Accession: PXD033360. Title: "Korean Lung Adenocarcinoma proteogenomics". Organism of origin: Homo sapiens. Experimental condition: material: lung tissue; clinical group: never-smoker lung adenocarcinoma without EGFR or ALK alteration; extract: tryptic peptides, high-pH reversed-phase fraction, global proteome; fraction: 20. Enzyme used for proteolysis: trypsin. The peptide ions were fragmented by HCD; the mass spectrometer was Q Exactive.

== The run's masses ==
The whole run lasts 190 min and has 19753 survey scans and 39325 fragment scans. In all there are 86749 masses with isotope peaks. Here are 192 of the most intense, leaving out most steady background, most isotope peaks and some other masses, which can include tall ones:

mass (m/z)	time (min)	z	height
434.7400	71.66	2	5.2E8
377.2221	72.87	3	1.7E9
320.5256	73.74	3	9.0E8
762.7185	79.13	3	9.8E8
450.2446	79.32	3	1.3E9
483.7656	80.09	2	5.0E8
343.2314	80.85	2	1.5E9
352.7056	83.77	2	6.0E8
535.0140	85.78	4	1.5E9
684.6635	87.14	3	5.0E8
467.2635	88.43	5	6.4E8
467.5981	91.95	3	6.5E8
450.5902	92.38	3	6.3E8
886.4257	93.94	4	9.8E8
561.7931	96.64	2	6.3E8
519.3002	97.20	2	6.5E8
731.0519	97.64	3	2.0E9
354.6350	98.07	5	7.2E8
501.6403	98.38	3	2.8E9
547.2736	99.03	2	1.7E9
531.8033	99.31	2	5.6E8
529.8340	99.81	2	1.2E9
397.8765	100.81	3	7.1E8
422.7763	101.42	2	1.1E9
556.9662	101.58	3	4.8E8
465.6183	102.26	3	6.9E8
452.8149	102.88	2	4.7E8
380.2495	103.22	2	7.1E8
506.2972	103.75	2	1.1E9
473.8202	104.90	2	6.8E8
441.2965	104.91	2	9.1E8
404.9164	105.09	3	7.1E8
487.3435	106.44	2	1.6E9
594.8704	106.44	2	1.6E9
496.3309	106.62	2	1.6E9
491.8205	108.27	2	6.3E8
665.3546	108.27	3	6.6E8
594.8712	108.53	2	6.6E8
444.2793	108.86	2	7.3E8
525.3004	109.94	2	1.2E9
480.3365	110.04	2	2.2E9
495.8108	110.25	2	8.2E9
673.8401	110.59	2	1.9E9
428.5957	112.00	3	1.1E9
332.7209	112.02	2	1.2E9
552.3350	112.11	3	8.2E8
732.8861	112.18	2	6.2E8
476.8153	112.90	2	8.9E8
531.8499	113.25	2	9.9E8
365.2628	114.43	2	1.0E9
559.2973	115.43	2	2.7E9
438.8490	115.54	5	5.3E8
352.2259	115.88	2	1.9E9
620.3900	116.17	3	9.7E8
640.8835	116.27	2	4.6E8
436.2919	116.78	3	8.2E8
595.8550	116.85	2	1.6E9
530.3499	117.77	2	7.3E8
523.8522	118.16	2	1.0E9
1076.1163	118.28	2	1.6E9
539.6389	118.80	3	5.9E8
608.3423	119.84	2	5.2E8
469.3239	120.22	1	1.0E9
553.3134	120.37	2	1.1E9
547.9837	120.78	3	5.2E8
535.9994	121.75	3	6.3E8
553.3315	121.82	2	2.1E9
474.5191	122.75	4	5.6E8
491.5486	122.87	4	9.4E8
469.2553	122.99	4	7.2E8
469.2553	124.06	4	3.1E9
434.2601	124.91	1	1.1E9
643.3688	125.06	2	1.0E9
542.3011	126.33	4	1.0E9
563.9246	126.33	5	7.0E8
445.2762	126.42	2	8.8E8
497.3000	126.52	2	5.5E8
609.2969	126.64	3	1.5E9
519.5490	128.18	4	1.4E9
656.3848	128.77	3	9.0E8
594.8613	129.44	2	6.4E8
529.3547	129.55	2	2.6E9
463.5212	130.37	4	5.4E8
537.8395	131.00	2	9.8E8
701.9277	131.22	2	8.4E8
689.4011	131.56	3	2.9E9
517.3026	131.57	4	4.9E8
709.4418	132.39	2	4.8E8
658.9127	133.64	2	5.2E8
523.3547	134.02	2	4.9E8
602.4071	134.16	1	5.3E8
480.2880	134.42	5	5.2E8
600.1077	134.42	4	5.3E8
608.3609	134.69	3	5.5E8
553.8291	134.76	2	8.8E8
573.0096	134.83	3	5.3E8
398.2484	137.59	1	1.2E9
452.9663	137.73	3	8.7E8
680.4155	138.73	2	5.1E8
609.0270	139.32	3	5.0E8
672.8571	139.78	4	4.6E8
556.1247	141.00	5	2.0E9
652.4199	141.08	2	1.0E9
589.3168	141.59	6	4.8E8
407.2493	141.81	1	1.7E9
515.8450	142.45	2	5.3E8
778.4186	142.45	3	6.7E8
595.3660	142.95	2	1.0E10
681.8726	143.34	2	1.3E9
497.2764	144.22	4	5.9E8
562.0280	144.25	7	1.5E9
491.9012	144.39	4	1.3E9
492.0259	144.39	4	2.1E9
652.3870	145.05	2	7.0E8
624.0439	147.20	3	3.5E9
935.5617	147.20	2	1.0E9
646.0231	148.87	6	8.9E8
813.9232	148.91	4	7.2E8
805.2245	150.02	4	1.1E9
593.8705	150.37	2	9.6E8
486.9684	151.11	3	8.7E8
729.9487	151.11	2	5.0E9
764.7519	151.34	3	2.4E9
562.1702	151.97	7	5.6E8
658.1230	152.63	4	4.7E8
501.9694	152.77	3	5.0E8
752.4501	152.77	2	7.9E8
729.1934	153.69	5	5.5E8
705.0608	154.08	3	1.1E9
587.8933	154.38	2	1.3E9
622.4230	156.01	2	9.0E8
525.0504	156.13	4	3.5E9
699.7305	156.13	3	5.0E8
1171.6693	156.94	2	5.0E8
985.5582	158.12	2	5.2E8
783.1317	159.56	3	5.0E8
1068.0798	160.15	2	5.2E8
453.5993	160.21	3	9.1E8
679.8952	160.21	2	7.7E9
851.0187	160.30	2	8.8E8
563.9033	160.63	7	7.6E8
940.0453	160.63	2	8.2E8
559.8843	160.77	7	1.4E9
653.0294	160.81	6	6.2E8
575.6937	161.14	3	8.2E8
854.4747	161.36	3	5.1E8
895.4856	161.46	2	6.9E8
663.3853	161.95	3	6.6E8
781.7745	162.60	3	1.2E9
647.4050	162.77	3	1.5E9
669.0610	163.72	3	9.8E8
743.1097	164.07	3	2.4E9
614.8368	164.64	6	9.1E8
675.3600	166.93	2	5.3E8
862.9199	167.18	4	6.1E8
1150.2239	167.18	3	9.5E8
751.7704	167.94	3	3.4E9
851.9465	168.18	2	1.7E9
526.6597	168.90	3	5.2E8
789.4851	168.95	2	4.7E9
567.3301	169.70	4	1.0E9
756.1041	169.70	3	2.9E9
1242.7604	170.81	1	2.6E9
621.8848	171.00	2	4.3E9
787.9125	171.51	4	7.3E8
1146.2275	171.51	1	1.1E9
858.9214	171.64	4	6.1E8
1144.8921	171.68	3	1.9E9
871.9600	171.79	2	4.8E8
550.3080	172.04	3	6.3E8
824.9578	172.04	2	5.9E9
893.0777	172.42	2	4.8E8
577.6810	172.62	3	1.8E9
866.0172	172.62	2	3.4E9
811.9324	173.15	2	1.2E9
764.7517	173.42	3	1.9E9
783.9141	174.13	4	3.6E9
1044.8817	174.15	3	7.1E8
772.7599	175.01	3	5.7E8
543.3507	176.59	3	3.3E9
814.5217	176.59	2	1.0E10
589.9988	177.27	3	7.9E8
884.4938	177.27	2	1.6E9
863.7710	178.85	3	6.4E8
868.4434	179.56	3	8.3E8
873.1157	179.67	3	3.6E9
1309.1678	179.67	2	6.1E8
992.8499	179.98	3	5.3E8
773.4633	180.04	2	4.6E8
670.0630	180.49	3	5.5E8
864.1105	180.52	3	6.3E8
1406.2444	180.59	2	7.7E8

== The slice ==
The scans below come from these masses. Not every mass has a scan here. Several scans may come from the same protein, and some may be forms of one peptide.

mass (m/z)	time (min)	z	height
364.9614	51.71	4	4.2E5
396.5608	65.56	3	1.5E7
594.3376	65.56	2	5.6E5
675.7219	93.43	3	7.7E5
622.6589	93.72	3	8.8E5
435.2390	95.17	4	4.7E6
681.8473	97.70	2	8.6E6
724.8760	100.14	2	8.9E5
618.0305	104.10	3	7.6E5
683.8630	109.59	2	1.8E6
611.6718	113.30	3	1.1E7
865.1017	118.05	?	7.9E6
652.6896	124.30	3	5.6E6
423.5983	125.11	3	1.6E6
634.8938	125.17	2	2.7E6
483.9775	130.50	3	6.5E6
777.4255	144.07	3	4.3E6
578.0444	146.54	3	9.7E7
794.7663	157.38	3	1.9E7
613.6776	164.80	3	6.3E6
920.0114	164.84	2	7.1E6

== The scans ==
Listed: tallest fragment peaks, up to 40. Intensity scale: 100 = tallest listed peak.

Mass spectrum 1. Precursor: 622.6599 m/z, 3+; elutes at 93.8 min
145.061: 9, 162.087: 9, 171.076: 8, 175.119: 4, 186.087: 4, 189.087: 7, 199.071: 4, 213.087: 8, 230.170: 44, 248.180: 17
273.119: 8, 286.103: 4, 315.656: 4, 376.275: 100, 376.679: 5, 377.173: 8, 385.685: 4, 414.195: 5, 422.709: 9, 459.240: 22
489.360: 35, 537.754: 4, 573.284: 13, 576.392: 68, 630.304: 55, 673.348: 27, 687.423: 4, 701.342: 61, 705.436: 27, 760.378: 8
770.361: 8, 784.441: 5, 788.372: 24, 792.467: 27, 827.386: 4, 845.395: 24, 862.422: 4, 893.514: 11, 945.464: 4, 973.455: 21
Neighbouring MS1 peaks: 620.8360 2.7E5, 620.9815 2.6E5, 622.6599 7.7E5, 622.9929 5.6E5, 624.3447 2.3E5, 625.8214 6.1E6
Fragment matches: y1 (376.275), y2 (489.360), y3 (576.392), y4 (705.436), y5 (792.467), y6 (893.514), b2 (459.240), b3 (573.284), b4 (630.304), b5 (701.342), b6 (788.372), b7 (845.395), b8 (973.455), y4-H2O (687.423), b6-H2O (770.361), b7-H2O (827.386), a5 (673.348), a6 (760.378), a8 (945.464), internal SG (145.061), internal TS-H2O (171.076), internal GQ (186.087), internal TS (189.087), internal SGQ (273.119), cleaved tag (230.170)
Top candidate: [TMT6plex]-NDNGASGQTSESIK[TMT6plex] [secure]
Source protein: SAFB-like transcription modulator (SLTM, Q9NWH9)

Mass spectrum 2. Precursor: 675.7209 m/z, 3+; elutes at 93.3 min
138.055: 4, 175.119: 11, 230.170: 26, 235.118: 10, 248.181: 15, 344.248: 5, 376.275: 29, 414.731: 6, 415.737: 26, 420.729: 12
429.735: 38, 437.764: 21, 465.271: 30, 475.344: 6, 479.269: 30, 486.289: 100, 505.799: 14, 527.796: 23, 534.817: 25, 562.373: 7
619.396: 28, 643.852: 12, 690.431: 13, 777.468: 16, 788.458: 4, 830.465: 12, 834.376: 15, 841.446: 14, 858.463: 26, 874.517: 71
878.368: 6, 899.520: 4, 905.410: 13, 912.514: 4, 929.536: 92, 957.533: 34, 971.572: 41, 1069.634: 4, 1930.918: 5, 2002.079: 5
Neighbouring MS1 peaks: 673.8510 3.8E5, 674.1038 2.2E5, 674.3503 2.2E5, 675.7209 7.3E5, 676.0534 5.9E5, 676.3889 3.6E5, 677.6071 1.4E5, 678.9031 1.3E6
Fragment matches: y1 (376.275), y2 (475.344), y3 (562.373), y4 (619.396), y5 (690.431), y6 (777.468), y7 (874.517), y7²⁺ (437.764), y8 (971.572), y8²⁺ (486.289), y9²⁺ (534.817), b6 (858.463), b6²⁺ (429.735), b7 (957.533), b7²⁺ (479.269), b8²⁺ (527.796), b6-H2O²⁺ (420.729), a6 (830.465), a7 (929.536), cleaved tag (230.170)
Top candidate: [TMT6plex]-RNPSSSVPPPSAGSVK[TMT6plex] [secure]
Source protein: LIM domain only protein 7 (LMO7, Q8WWI1)

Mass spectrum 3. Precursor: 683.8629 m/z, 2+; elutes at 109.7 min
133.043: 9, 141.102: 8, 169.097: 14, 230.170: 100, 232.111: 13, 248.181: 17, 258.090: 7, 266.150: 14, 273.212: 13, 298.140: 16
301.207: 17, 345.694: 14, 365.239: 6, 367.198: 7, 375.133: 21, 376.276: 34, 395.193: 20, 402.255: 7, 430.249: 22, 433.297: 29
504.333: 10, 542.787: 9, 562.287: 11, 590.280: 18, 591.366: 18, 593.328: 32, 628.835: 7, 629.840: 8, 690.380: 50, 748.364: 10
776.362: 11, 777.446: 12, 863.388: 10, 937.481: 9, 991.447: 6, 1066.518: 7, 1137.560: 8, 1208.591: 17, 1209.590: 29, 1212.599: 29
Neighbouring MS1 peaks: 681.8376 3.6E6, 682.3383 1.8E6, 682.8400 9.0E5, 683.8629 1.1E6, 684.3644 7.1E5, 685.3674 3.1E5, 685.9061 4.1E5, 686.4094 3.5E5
Fragment matches: y1 (376.276), y2 (504.333), y3 (591.366), y4 (777.446), y5 (937.481), y6 (1066.518), b1 (301.207), b2 (430.249), b3 (590.280), b4 (776.362), b5 (863.388), b6 (991.447), a1 (273.212), a2 (402.255), a3 (562.287), a4 (748.364), immonium C(cam) (133.043), cleaved tag (230.170)
Top candidate: [TMT6plex]-AEC[Carbamidomethyl]WSQK[TMT6plex] [secure]
Source protein: 5'-3' exoribonuclease 1 (XRN1, Q8IZH2)

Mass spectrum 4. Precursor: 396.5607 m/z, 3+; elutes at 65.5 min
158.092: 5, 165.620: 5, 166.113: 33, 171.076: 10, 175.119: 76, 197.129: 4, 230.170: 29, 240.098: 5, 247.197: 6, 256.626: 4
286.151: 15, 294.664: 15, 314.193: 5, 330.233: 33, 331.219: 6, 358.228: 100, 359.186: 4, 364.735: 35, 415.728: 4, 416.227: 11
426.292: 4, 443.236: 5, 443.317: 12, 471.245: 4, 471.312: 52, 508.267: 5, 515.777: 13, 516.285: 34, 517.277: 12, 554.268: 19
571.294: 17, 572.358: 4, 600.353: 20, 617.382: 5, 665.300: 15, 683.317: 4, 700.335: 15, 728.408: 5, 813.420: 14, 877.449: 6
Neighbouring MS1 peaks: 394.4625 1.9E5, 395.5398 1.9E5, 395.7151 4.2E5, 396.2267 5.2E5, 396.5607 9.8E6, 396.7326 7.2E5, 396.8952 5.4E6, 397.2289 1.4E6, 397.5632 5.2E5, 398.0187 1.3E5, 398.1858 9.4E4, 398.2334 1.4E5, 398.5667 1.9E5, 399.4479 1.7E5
Fragment matches: y1 (175.119), y2 (331.219), y2²⁺ (166.113), y4²⁺ (294.664), y5²⁺ (359.186), y6²⁺ (415.728), b1 (358.228), b2 (471.312), b3 (600.353), b4 (728.408), y1-NH3 (158.092), y2-NH3 (314.193), y3-NH3 (443.236), y4-NH3 (571.294), y4-NH3²⁺ (286.151), y5-NH3 (700.335), y6-NH3 (813.420), a1 (330.233), a2 (443.317), a3 (572.358), cleaved tag (230.170)
Top candidate: [TMT6plex]-QLEQERR [probable]
Source protein: Drebrin-like protein (DBNL, Q9UJU6)

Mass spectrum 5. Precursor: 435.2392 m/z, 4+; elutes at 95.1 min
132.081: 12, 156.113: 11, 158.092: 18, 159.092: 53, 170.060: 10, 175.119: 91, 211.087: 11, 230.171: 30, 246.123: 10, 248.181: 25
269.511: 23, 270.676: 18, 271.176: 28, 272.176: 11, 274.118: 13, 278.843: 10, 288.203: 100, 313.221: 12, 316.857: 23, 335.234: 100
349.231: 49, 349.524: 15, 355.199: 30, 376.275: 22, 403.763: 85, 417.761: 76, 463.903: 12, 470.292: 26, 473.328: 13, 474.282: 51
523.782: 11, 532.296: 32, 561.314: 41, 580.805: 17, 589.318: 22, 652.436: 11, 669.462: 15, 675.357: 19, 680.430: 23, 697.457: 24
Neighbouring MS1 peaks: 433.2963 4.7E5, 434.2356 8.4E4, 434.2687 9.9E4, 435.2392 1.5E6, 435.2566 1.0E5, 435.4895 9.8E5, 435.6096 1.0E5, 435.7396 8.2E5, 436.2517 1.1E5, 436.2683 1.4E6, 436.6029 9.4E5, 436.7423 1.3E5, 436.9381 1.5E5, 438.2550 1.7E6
Fragment matches: y1 (175.119), y2 (288.203), y3 (474.282), y4 (561.314), y5 (675.357), b4 (697.457), b4²⁺ (349.231), b5²⁺ (417.761), b5³⁺ (278.843), b6³⁺ (316.857), b7²⁺ (532.296), b7³⁺ (355.199), b8²⁺ (589.318), y1-NH3 (158.092), y2-NH3 (271.176), b2-NH3 (470.292), b4-NH3 (680.430), b7-NH3²⁺ (523.782), b8-NH3²⁺ (580.805), a4 (669.462), internal SW-CO (246.123), internal SW (274.118), immonium W (159.092), cleaved tag (230.171)
Top candidate: [TMT6plex]-RTPLHNDNSWIR [secure]
Source protein: LIM domain only protein 7 (LMO7, Q8WWI1)

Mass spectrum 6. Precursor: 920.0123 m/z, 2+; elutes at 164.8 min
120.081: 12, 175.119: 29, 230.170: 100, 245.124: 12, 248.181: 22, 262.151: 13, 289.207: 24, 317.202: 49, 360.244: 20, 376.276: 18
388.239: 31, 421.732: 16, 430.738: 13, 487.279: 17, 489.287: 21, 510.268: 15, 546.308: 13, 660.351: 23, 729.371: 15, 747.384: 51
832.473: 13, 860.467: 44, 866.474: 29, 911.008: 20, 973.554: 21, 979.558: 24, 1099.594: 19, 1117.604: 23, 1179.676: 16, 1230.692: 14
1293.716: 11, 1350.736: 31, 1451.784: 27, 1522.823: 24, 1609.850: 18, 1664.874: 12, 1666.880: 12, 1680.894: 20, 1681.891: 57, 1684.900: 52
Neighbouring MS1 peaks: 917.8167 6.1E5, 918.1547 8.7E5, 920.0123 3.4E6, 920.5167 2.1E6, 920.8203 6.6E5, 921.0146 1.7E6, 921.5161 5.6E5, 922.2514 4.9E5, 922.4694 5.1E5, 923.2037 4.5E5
Fragment matches: y1 (175.119), y2 (262.151), y4 (510.268), y8 (866.474), y9 (979.558), y11 (1179.676), y12 (1293.716), y13 (1350.736), y14 (1451.784), y15 (1522.823), b1 (317.202), b2 (388.239), b3 (489.287), b4 (546.308), b5 (660.351), b6 (747.384), b7 (860.467), b8 (973.554), b10 (1117.604), b11 (1230.692), y2-NH3 (245.124), b6-H2O (729.371), b10-H2O (1099.594), a1 (289.207), a2 (360.244), a7 (832.473), p-H2O²⁺ (911.008), immonium F (120.081), cleaved tag (230.170)
Top candidate: [TMT6plex]-SATGNSILGSLVFTSR [secure]
Source protein: GTPase IMAP family member 8 (GIMAP8, Q8ND71)

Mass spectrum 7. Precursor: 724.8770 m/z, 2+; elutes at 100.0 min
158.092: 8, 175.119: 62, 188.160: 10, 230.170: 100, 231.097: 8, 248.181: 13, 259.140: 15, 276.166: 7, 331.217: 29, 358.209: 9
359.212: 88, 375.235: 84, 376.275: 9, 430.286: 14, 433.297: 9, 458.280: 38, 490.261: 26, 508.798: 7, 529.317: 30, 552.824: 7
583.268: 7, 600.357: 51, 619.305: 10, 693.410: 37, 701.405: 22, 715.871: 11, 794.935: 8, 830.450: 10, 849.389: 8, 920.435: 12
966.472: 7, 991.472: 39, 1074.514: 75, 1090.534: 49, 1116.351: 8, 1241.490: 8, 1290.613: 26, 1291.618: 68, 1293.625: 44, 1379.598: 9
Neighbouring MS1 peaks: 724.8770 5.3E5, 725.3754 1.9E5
Fragment matches: y1 (175.119), y2 (276.166), y3 (375.235), y4 (490.261), y5 (619.305), y7 (849.389), y8 (920.435), y9 (991.472), y10 (1090.534), b1 (359.212), b2 (458.280), b3 (529.317), b4 (600.357), b5 (701.405), b6 (830.450), b8 (1074.514), y1-NH3 (158.092), y2-NH3 (259.140), y3-NH3 (358.209), a1 (331.217), a2 (430.286), p-H2O²⁺ (715.871), internal TE (231.097), cleaved tag (230.170)
Top candidate: [TMT6plex]-EVAATEEDVTR [secure]
Source protein: LIM domain only protein 7 (LMO7, Q8WWI1)

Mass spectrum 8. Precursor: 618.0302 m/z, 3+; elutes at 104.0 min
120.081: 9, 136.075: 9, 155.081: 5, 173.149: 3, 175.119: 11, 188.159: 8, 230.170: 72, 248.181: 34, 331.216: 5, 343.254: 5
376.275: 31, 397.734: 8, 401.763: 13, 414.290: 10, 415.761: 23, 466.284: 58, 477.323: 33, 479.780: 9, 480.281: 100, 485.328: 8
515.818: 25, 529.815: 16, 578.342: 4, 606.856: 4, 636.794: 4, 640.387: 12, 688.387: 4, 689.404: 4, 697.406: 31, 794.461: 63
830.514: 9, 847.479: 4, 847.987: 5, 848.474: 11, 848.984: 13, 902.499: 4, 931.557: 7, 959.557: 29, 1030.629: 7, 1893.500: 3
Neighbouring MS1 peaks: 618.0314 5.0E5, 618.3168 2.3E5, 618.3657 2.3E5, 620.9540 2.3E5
Fragment matches: y1 (376.275), y2 (477.323), y3 (640.387), y4 (697.406), y5 (794.461), y5²⁺ (397.734), b3 (830.514), b3²⁺ (415.761), b4 (959.557), b4²⁺ (480.281), b5²⁺ (529.815), b6²⁺ (578.342), b7²⁺ (606.856), b8²⁺ (688.387), a4 (931.557), internal PG (155.081), immonium Y (136.075), cleaved tag (230.170)
Top candidate: [TMT6plex]-K[TMT6plex]NEEVPGYTK[TMT6plex] [secure]
Source protein: 5'-3' exoribonuclease 1 (XRN1, Q8IZH2)

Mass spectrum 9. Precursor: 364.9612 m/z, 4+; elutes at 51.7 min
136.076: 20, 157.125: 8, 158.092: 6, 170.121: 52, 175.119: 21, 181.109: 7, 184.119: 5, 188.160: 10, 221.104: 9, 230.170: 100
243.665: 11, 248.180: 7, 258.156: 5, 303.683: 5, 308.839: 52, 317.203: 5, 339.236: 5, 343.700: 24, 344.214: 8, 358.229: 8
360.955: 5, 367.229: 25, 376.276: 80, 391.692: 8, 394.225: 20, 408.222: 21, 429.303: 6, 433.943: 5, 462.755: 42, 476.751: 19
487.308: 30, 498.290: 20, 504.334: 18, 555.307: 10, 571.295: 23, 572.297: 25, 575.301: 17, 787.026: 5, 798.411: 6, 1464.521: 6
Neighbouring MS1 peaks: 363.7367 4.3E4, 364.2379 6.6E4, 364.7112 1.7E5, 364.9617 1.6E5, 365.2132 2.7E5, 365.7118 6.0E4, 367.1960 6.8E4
Fragment matches: y1 (376.276), y2 (504.334), b1 (367.229), b1²⁺ (184.119), b3²⁺ (343.700), b4²⁺ (408.222), b5²⁺ (476.751), y2-NH3 (487.308), b4-NH3 (798.411), a1 (339.236), immonium Y (136.076), cleaved tag (230.170)
Top candidate: [TMT6plex]-HYREHQK[TMT6plex] as its M+1 isotope [secure]
Source protein: Isocitrate dehydrogenase [NADP], mitochondrial (IDH2, P48735)

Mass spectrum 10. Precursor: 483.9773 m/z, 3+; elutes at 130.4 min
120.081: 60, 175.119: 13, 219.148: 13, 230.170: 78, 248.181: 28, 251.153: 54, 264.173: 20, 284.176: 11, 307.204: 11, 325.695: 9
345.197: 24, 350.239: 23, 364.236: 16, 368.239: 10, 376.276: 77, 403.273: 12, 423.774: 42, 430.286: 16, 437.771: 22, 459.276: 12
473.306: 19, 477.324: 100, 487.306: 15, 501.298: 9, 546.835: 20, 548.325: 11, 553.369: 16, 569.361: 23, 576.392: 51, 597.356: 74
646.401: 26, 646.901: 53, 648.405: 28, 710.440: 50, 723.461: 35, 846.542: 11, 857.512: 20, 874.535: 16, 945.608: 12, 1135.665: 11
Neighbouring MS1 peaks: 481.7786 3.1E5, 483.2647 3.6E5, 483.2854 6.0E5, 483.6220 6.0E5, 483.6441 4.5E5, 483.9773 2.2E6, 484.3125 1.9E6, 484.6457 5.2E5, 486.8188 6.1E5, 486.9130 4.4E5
Fragment matches: y1 (376.276), y2 (477.324), y3 (576.392), y4 (723.461), y7²⁺ (553.369), b1 (345.197), b2 (501.298), b2²⁺ (251.153), b4²⁺ (364.236), b5 (874.535), b5²⁺ (437.771), b6²⁺ (487.306), b3-NH3 (597.356), b4-NH3 (710.440), b5-NH3 (857.512), a2 (473.306), a5 (846.542), immonium F (120.081), cleaved tag (230.170)
Top candidate: [TMT6plex]-DRIIFVTK[TMT6plex] [secure]
Source protein: Mitochondrial intermembrane space import and assembly protein 40 (CHCHD4, Q8N4Q1)

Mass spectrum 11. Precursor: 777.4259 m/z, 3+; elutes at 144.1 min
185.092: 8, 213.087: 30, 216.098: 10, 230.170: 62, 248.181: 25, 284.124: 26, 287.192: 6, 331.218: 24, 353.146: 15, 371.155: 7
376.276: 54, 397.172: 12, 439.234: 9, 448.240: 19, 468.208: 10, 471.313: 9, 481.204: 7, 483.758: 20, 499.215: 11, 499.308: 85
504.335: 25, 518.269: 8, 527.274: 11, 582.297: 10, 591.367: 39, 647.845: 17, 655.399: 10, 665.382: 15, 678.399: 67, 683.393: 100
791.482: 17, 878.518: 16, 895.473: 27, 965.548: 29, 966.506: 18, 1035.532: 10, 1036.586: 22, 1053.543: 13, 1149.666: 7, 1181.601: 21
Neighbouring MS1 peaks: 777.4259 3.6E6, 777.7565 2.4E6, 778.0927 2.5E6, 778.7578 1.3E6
Fragment matches: y1 (376.276), y2 (504.335), y3 (591.367), y4 (678.399), y5 (791.482), y6 (878.518), y7 (965.548), y8 (1036.586), y9 (1149.666), b1 (331.218), b3 (499.308), b5 (683.393), b7 (895.473), b8 (966.506), b9 (1053.543), b10 (1181.601), b5-H2O (665.382), b9-H2O (1035.532), a3 (471.313), a5 (655.399), internal PS (185.092), internal PD (213.087), internal SQ (216.098), internal PDA (284.124), internal SPDA (371.155), internal PSPD (397.172), internal PSPDA (468.208), internal PDASQ (499.215), cleaved tag (230.170)
Top candidate: [TMT6plex]-TPAPSPDASQLASSLSSQK[TMT6plex] [secure]
Source protein: LIM domain only protein 7 (LMO7, Q8WWI1)

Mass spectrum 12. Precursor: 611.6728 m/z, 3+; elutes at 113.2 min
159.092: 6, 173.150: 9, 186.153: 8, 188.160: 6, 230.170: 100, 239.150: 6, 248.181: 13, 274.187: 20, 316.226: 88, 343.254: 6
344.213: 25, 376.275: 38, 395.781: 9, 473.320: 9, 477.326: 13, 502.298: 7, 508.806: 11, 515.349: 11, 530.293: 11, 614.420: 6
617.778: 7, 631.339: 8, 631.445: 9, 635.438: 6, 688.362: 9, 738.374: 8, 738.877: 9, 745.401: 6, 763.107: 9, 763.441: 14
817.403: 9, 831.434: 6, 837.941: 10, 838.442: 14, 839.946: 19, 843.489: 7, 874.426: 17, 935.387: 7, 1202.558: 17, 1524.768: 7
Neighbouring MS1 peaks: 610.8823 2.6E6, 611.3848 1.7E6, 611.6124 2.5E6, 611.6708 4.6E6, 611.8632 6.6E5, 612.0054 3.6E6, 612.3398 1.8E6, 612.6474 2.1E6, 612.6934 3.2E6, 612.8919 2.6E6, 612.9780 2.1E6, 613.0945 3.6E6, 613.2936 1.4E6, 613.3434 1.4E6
Fragment matches: y1 (376.275), y3 (631.445), y3²⁺ (316.226), y7²⁺ (508.806), y11²⁺ (745.401), b1 (344.213), b2 (530.293), b3 (631.339), b4 (688.362), b5 (817.403), b6 (874.426), b9 (1202.558), y2-NH3 (515.349), y3-NH3 (614.420), y5-NH3 (843.489), a2 (502.298), immonium W (159.092), cleaved tag (230.170)
Top candidate: [TMT6plex]-NWTGEGVNDVRK[TMT6plex] [secure]
Source protein: Drebrin-like protein (DBNL, Q9UJU6)

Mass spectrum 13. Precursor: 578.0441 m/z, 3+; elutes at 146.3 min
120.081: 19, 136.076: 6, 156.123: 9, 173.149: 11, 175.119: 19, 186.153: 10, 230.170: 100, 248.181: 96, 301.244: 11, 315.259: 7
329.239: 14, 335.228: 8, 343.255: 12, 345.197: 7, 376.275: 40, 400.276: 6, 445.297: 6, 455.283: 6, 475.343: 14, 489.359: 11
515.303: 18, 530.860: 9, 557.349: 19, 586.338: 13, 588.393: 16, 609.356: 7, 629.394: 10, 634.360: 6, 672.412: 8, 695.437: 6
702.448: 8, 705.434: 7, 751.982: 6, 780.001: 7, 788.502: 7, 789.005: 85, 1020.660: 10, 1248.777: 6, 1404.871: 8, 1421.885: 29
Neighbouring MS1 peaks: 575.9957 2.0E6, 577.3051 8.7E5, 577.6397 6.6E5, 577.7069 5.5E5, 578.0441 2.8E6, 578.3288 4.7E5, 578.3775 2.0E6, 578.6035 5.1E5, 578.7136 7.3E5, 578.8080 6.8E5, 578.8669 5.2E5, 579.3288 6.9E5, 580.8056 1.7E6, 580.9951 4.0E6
Fragment matches: y1 (376.275), y2 (489.359), y4 (705.434), y6²⁺ (588.393), y8²⁺ (702.448), b1 (329.239), b3 (557.349), a1 (301.244), cleaved tag (230.170)
Top candidate: [TMT6plex]-VIDLK[TMT6plex]SELK[TMT6plex] [secure]
Source protein: SAFB-like transcription modulator (SLTM, Q9NWH9)

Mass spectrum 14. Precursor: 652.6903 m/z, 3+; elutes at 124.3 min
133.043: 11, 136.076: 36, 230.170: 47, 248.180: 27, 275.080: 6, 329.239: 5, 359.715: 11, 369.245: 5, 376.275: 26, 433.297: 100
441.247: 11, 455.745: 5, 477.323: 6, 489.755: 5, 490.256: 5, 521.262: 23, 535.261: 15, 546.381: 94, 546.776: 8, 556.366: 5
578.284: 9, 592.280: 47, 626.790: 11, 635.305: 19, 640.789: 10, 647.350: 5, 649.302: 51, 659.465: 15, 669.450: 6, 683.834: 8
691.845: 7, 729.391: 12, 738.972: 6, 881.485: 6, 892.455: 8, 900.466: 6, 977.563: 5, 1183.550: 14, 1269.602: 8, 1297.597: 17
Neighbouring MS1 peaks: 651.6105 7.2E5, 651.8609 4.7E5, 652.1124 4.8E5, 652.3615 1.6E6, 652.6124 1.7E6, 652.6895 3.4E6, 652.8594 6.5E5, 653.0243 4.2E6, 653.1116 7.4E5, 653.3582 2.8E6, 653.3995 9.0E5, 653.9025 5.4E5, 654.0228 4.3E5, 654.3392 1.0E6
Fragment matches: y1 (376.275), y2 (433.297), y3 (546.381), y4 (659.465), b6²⁺ (535.261), b7 (1183.550), b7²⁺ (592.280), b8 (1297.597), b8²⁺ (649.302), b4-NH3 (729.391), b5-NH3 (892.455), b8-NH3²⁺ (640.789), a8 (1269.602), internal C[Carbamidomethyl]N (275.080), immonium C(cam) (133.043), immonium Y (136.076), cleaved tag (230.170)
Top candidate: [TMT6plex]-RIC[Carbamidomethyl]SYC[Carbamidomethyl]NNILGK[TMT6plex] [secure]
Source protein: LIM domain only protein 7 (LMO7, Q8WWI1)

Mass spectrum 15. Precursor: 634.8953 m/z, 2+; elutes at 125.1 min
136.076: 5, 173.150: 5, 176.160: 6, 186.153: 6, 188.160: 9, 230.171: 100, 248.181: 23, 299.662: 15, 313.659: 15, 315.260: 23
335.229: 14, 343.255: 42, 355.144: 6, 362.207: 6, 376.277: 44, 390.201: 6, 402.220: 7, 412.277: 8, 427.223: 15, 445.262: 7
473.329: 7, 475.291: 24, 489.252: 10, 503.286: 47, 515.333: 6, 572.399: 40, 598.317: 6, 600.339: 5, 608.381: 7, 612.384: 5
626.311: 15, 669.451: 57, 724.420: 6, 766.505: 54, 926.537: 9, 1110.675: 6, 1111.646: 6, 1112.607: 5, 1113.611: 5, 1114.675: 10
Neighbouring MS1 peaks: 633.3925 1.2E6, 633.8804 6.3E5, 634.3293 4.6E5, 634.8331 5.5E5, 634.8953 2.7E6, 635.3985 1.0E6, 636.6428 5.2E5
Fragment matches: y1 (376.277), y3 (572.399), y4 (669.451), y4²⁺ (335.229), y5 (766.505), y6 (926.537), b1 (343.255), b2 (503.286), b3 (600.339), a1 (315.260), a2 (475.291), internal C[Carbamidomethyl]PP (355.144), cleaved tag (230.171)
Top candidate: [TMT6plex]-LC[Carbamidomethyl]PPPVK[TMT6plex] [secure]
Source protein: Ras-related C3 botulinum toxin substrate 1 (RAC1, P63000) (or a close relative)

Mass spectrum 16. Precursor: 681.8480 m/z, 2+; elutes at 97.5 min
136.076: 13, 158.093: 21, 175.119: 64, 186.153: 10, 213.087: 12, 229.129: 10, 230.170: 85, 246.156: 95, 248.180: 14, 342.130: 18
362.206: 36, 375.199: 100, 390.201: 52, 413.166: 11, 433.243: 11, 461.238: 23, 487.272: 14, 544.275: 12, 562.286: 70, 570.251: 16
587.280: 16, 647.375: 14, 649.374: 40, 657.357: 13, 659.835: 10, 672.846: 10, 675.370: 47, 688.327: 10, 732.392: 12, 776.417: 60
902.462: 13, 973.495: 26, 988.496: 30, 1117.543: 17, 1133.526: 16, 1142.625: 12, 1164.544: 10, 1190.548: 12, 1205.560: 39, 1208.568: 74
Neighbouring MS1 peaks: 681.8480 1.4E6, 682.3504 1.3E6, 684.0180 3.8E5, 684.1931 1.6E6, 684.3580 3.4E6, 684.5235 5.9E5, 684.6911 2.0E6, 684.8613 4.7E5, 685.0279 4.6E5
Fragment matches: y1 (175.119), y2 (246.156), y3 (375.199), y5 (587.280), y6 (688.327), y8 (902.462), y9 (973.495), b1 (390.201), b2 (461.238), b3 (562.286), b4 (675.370), b5 (776.417), b7 (988.496), b8 (1117.543), y1-NH3 (158.093), y2-NH3 (229.129), y5-NH3 (570.251), b3-H2O (544.275), b4-H2O (657.357), a1 (362.206), a2 (433.243), a4 (647.375), p-H2O²⁺ (672.846), internal PD (213.087), internal PDE (342.130), internal PDEA (413.166), cleaved tag (230.170)
Top candidate: [TMT6plex]-C[Carbamidomethyl]ATITPDEAR [secure]
Source protein: Isocitrate dehydrogenase [NADP], mitochondrial (IDH2, P48735)

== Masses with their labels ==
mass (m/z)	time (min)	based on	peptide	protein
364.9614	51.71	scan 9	[TMT6plex]-HYREHQK[TMT6plex] as its M+1 isotope	IDH2
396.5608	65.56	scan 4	[TMT6plex]-QLEQERR	DBNL
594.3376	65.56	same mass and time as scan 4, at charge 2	[TMT6plex]-QLEQERR	DBNL
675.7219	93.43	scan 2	[TMT6plex]-RNPSSSVPPPSAGSVK[TMT6plex]	LMO7
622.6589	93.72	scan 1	[TMT6plex]-NDNGASGQTSESIK[TMT6plex]	SLTM
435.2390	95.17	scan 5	[TMT6plex]-RTPLHNDNSWIR	LMO7
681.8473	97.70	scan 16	[TMT6plex]-C[Carbamidomethyl]ATITPDEAR	IDH2
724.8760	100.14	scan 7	[TMT6plex]-EVAATEEDVTR	LMO7
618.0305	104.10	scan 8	[TMT6plex]-K[TMT6plex]NEEVPGYTK[TMT6plex]	XRN1
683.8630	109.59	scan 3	[TMT6plex]-AEC[Carbamidomethyl]WSQK[TMT6plex]	XRN1
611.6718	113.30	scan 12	[TMT6plex]-NWTGEGVNDVRK[TMT6plex]	DBNL
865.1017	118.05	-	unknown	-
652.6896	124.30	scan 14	[TMT6plex]-RIC[Carbamidomethyl]SYC[Carbamidomethyl]NNILGK[TMT6plex]	LMO7
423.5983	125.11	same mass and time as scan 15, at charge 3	[TMT6plex]-LC[Carbamidomethyl]PPPVK[TMT6plex]	RAC1 (or a close relative)
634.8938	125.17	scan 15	[TMT6plex]-LC[Carbamidomethyl]PPPVK[TMT6plex]	RAC1 (or a close relative)
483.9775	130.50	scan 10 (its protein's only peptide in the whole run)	[TMT6plex]-DRIIFVTK[TMT6plex]	CHCHD4 (rests on one peptide)
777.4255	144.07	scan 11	[TMT6plex]-TPAPSPDASQLASSLSSQK[TMT6plex]	LMO7
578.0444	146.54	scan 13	[TMT6plex]-VIDLK[TMT6plex]SELK[TMT6plex]	SLTM
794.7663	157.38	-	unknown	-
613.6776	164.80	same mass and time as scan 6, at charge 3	[TMT6plex]-SATGNSILGSLVFTSR	GIMAP8
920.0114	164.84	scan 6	[TMT6plex]-SATGNSILGSLVFTSR	GIMAP8

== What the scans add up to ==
- Scans 1 and 13: 2 peptides of SAFB-like transcription modulator (SLTM, Q9NWH9). These scans cover residues 27-35 and 528-541 of its 1034 residues.
- Scans 2, 5, 7, 11 and 14: 5 peptides of LIM domain only protein 7 (LMO7, Q8WWI1). These scans cover residues 956-985, 1477-1488, 1560-1575 and 1612-1623 of its 1683 residues.
- Scans 3 and 8: 2 peptides of 5'-3' exoribonuclease 1 (XRN1, Q8IZH2). These scans cover residues 962-971 and 1302-1308 of its 1706 residues.
- Scans 4 and 12: 2 peptides of Drebrin-like protein (DBNL, Q9UJU6). These scans cover residues 83-94 and 204-210 of its 430 residues.
- Scans 9 and 16: 2 peptides of Isocitrate dehydrogenase [NADP], mitochondrial (IDH2, P48735). These scans cover residues 113-122 and 354-360 of its 452 residues.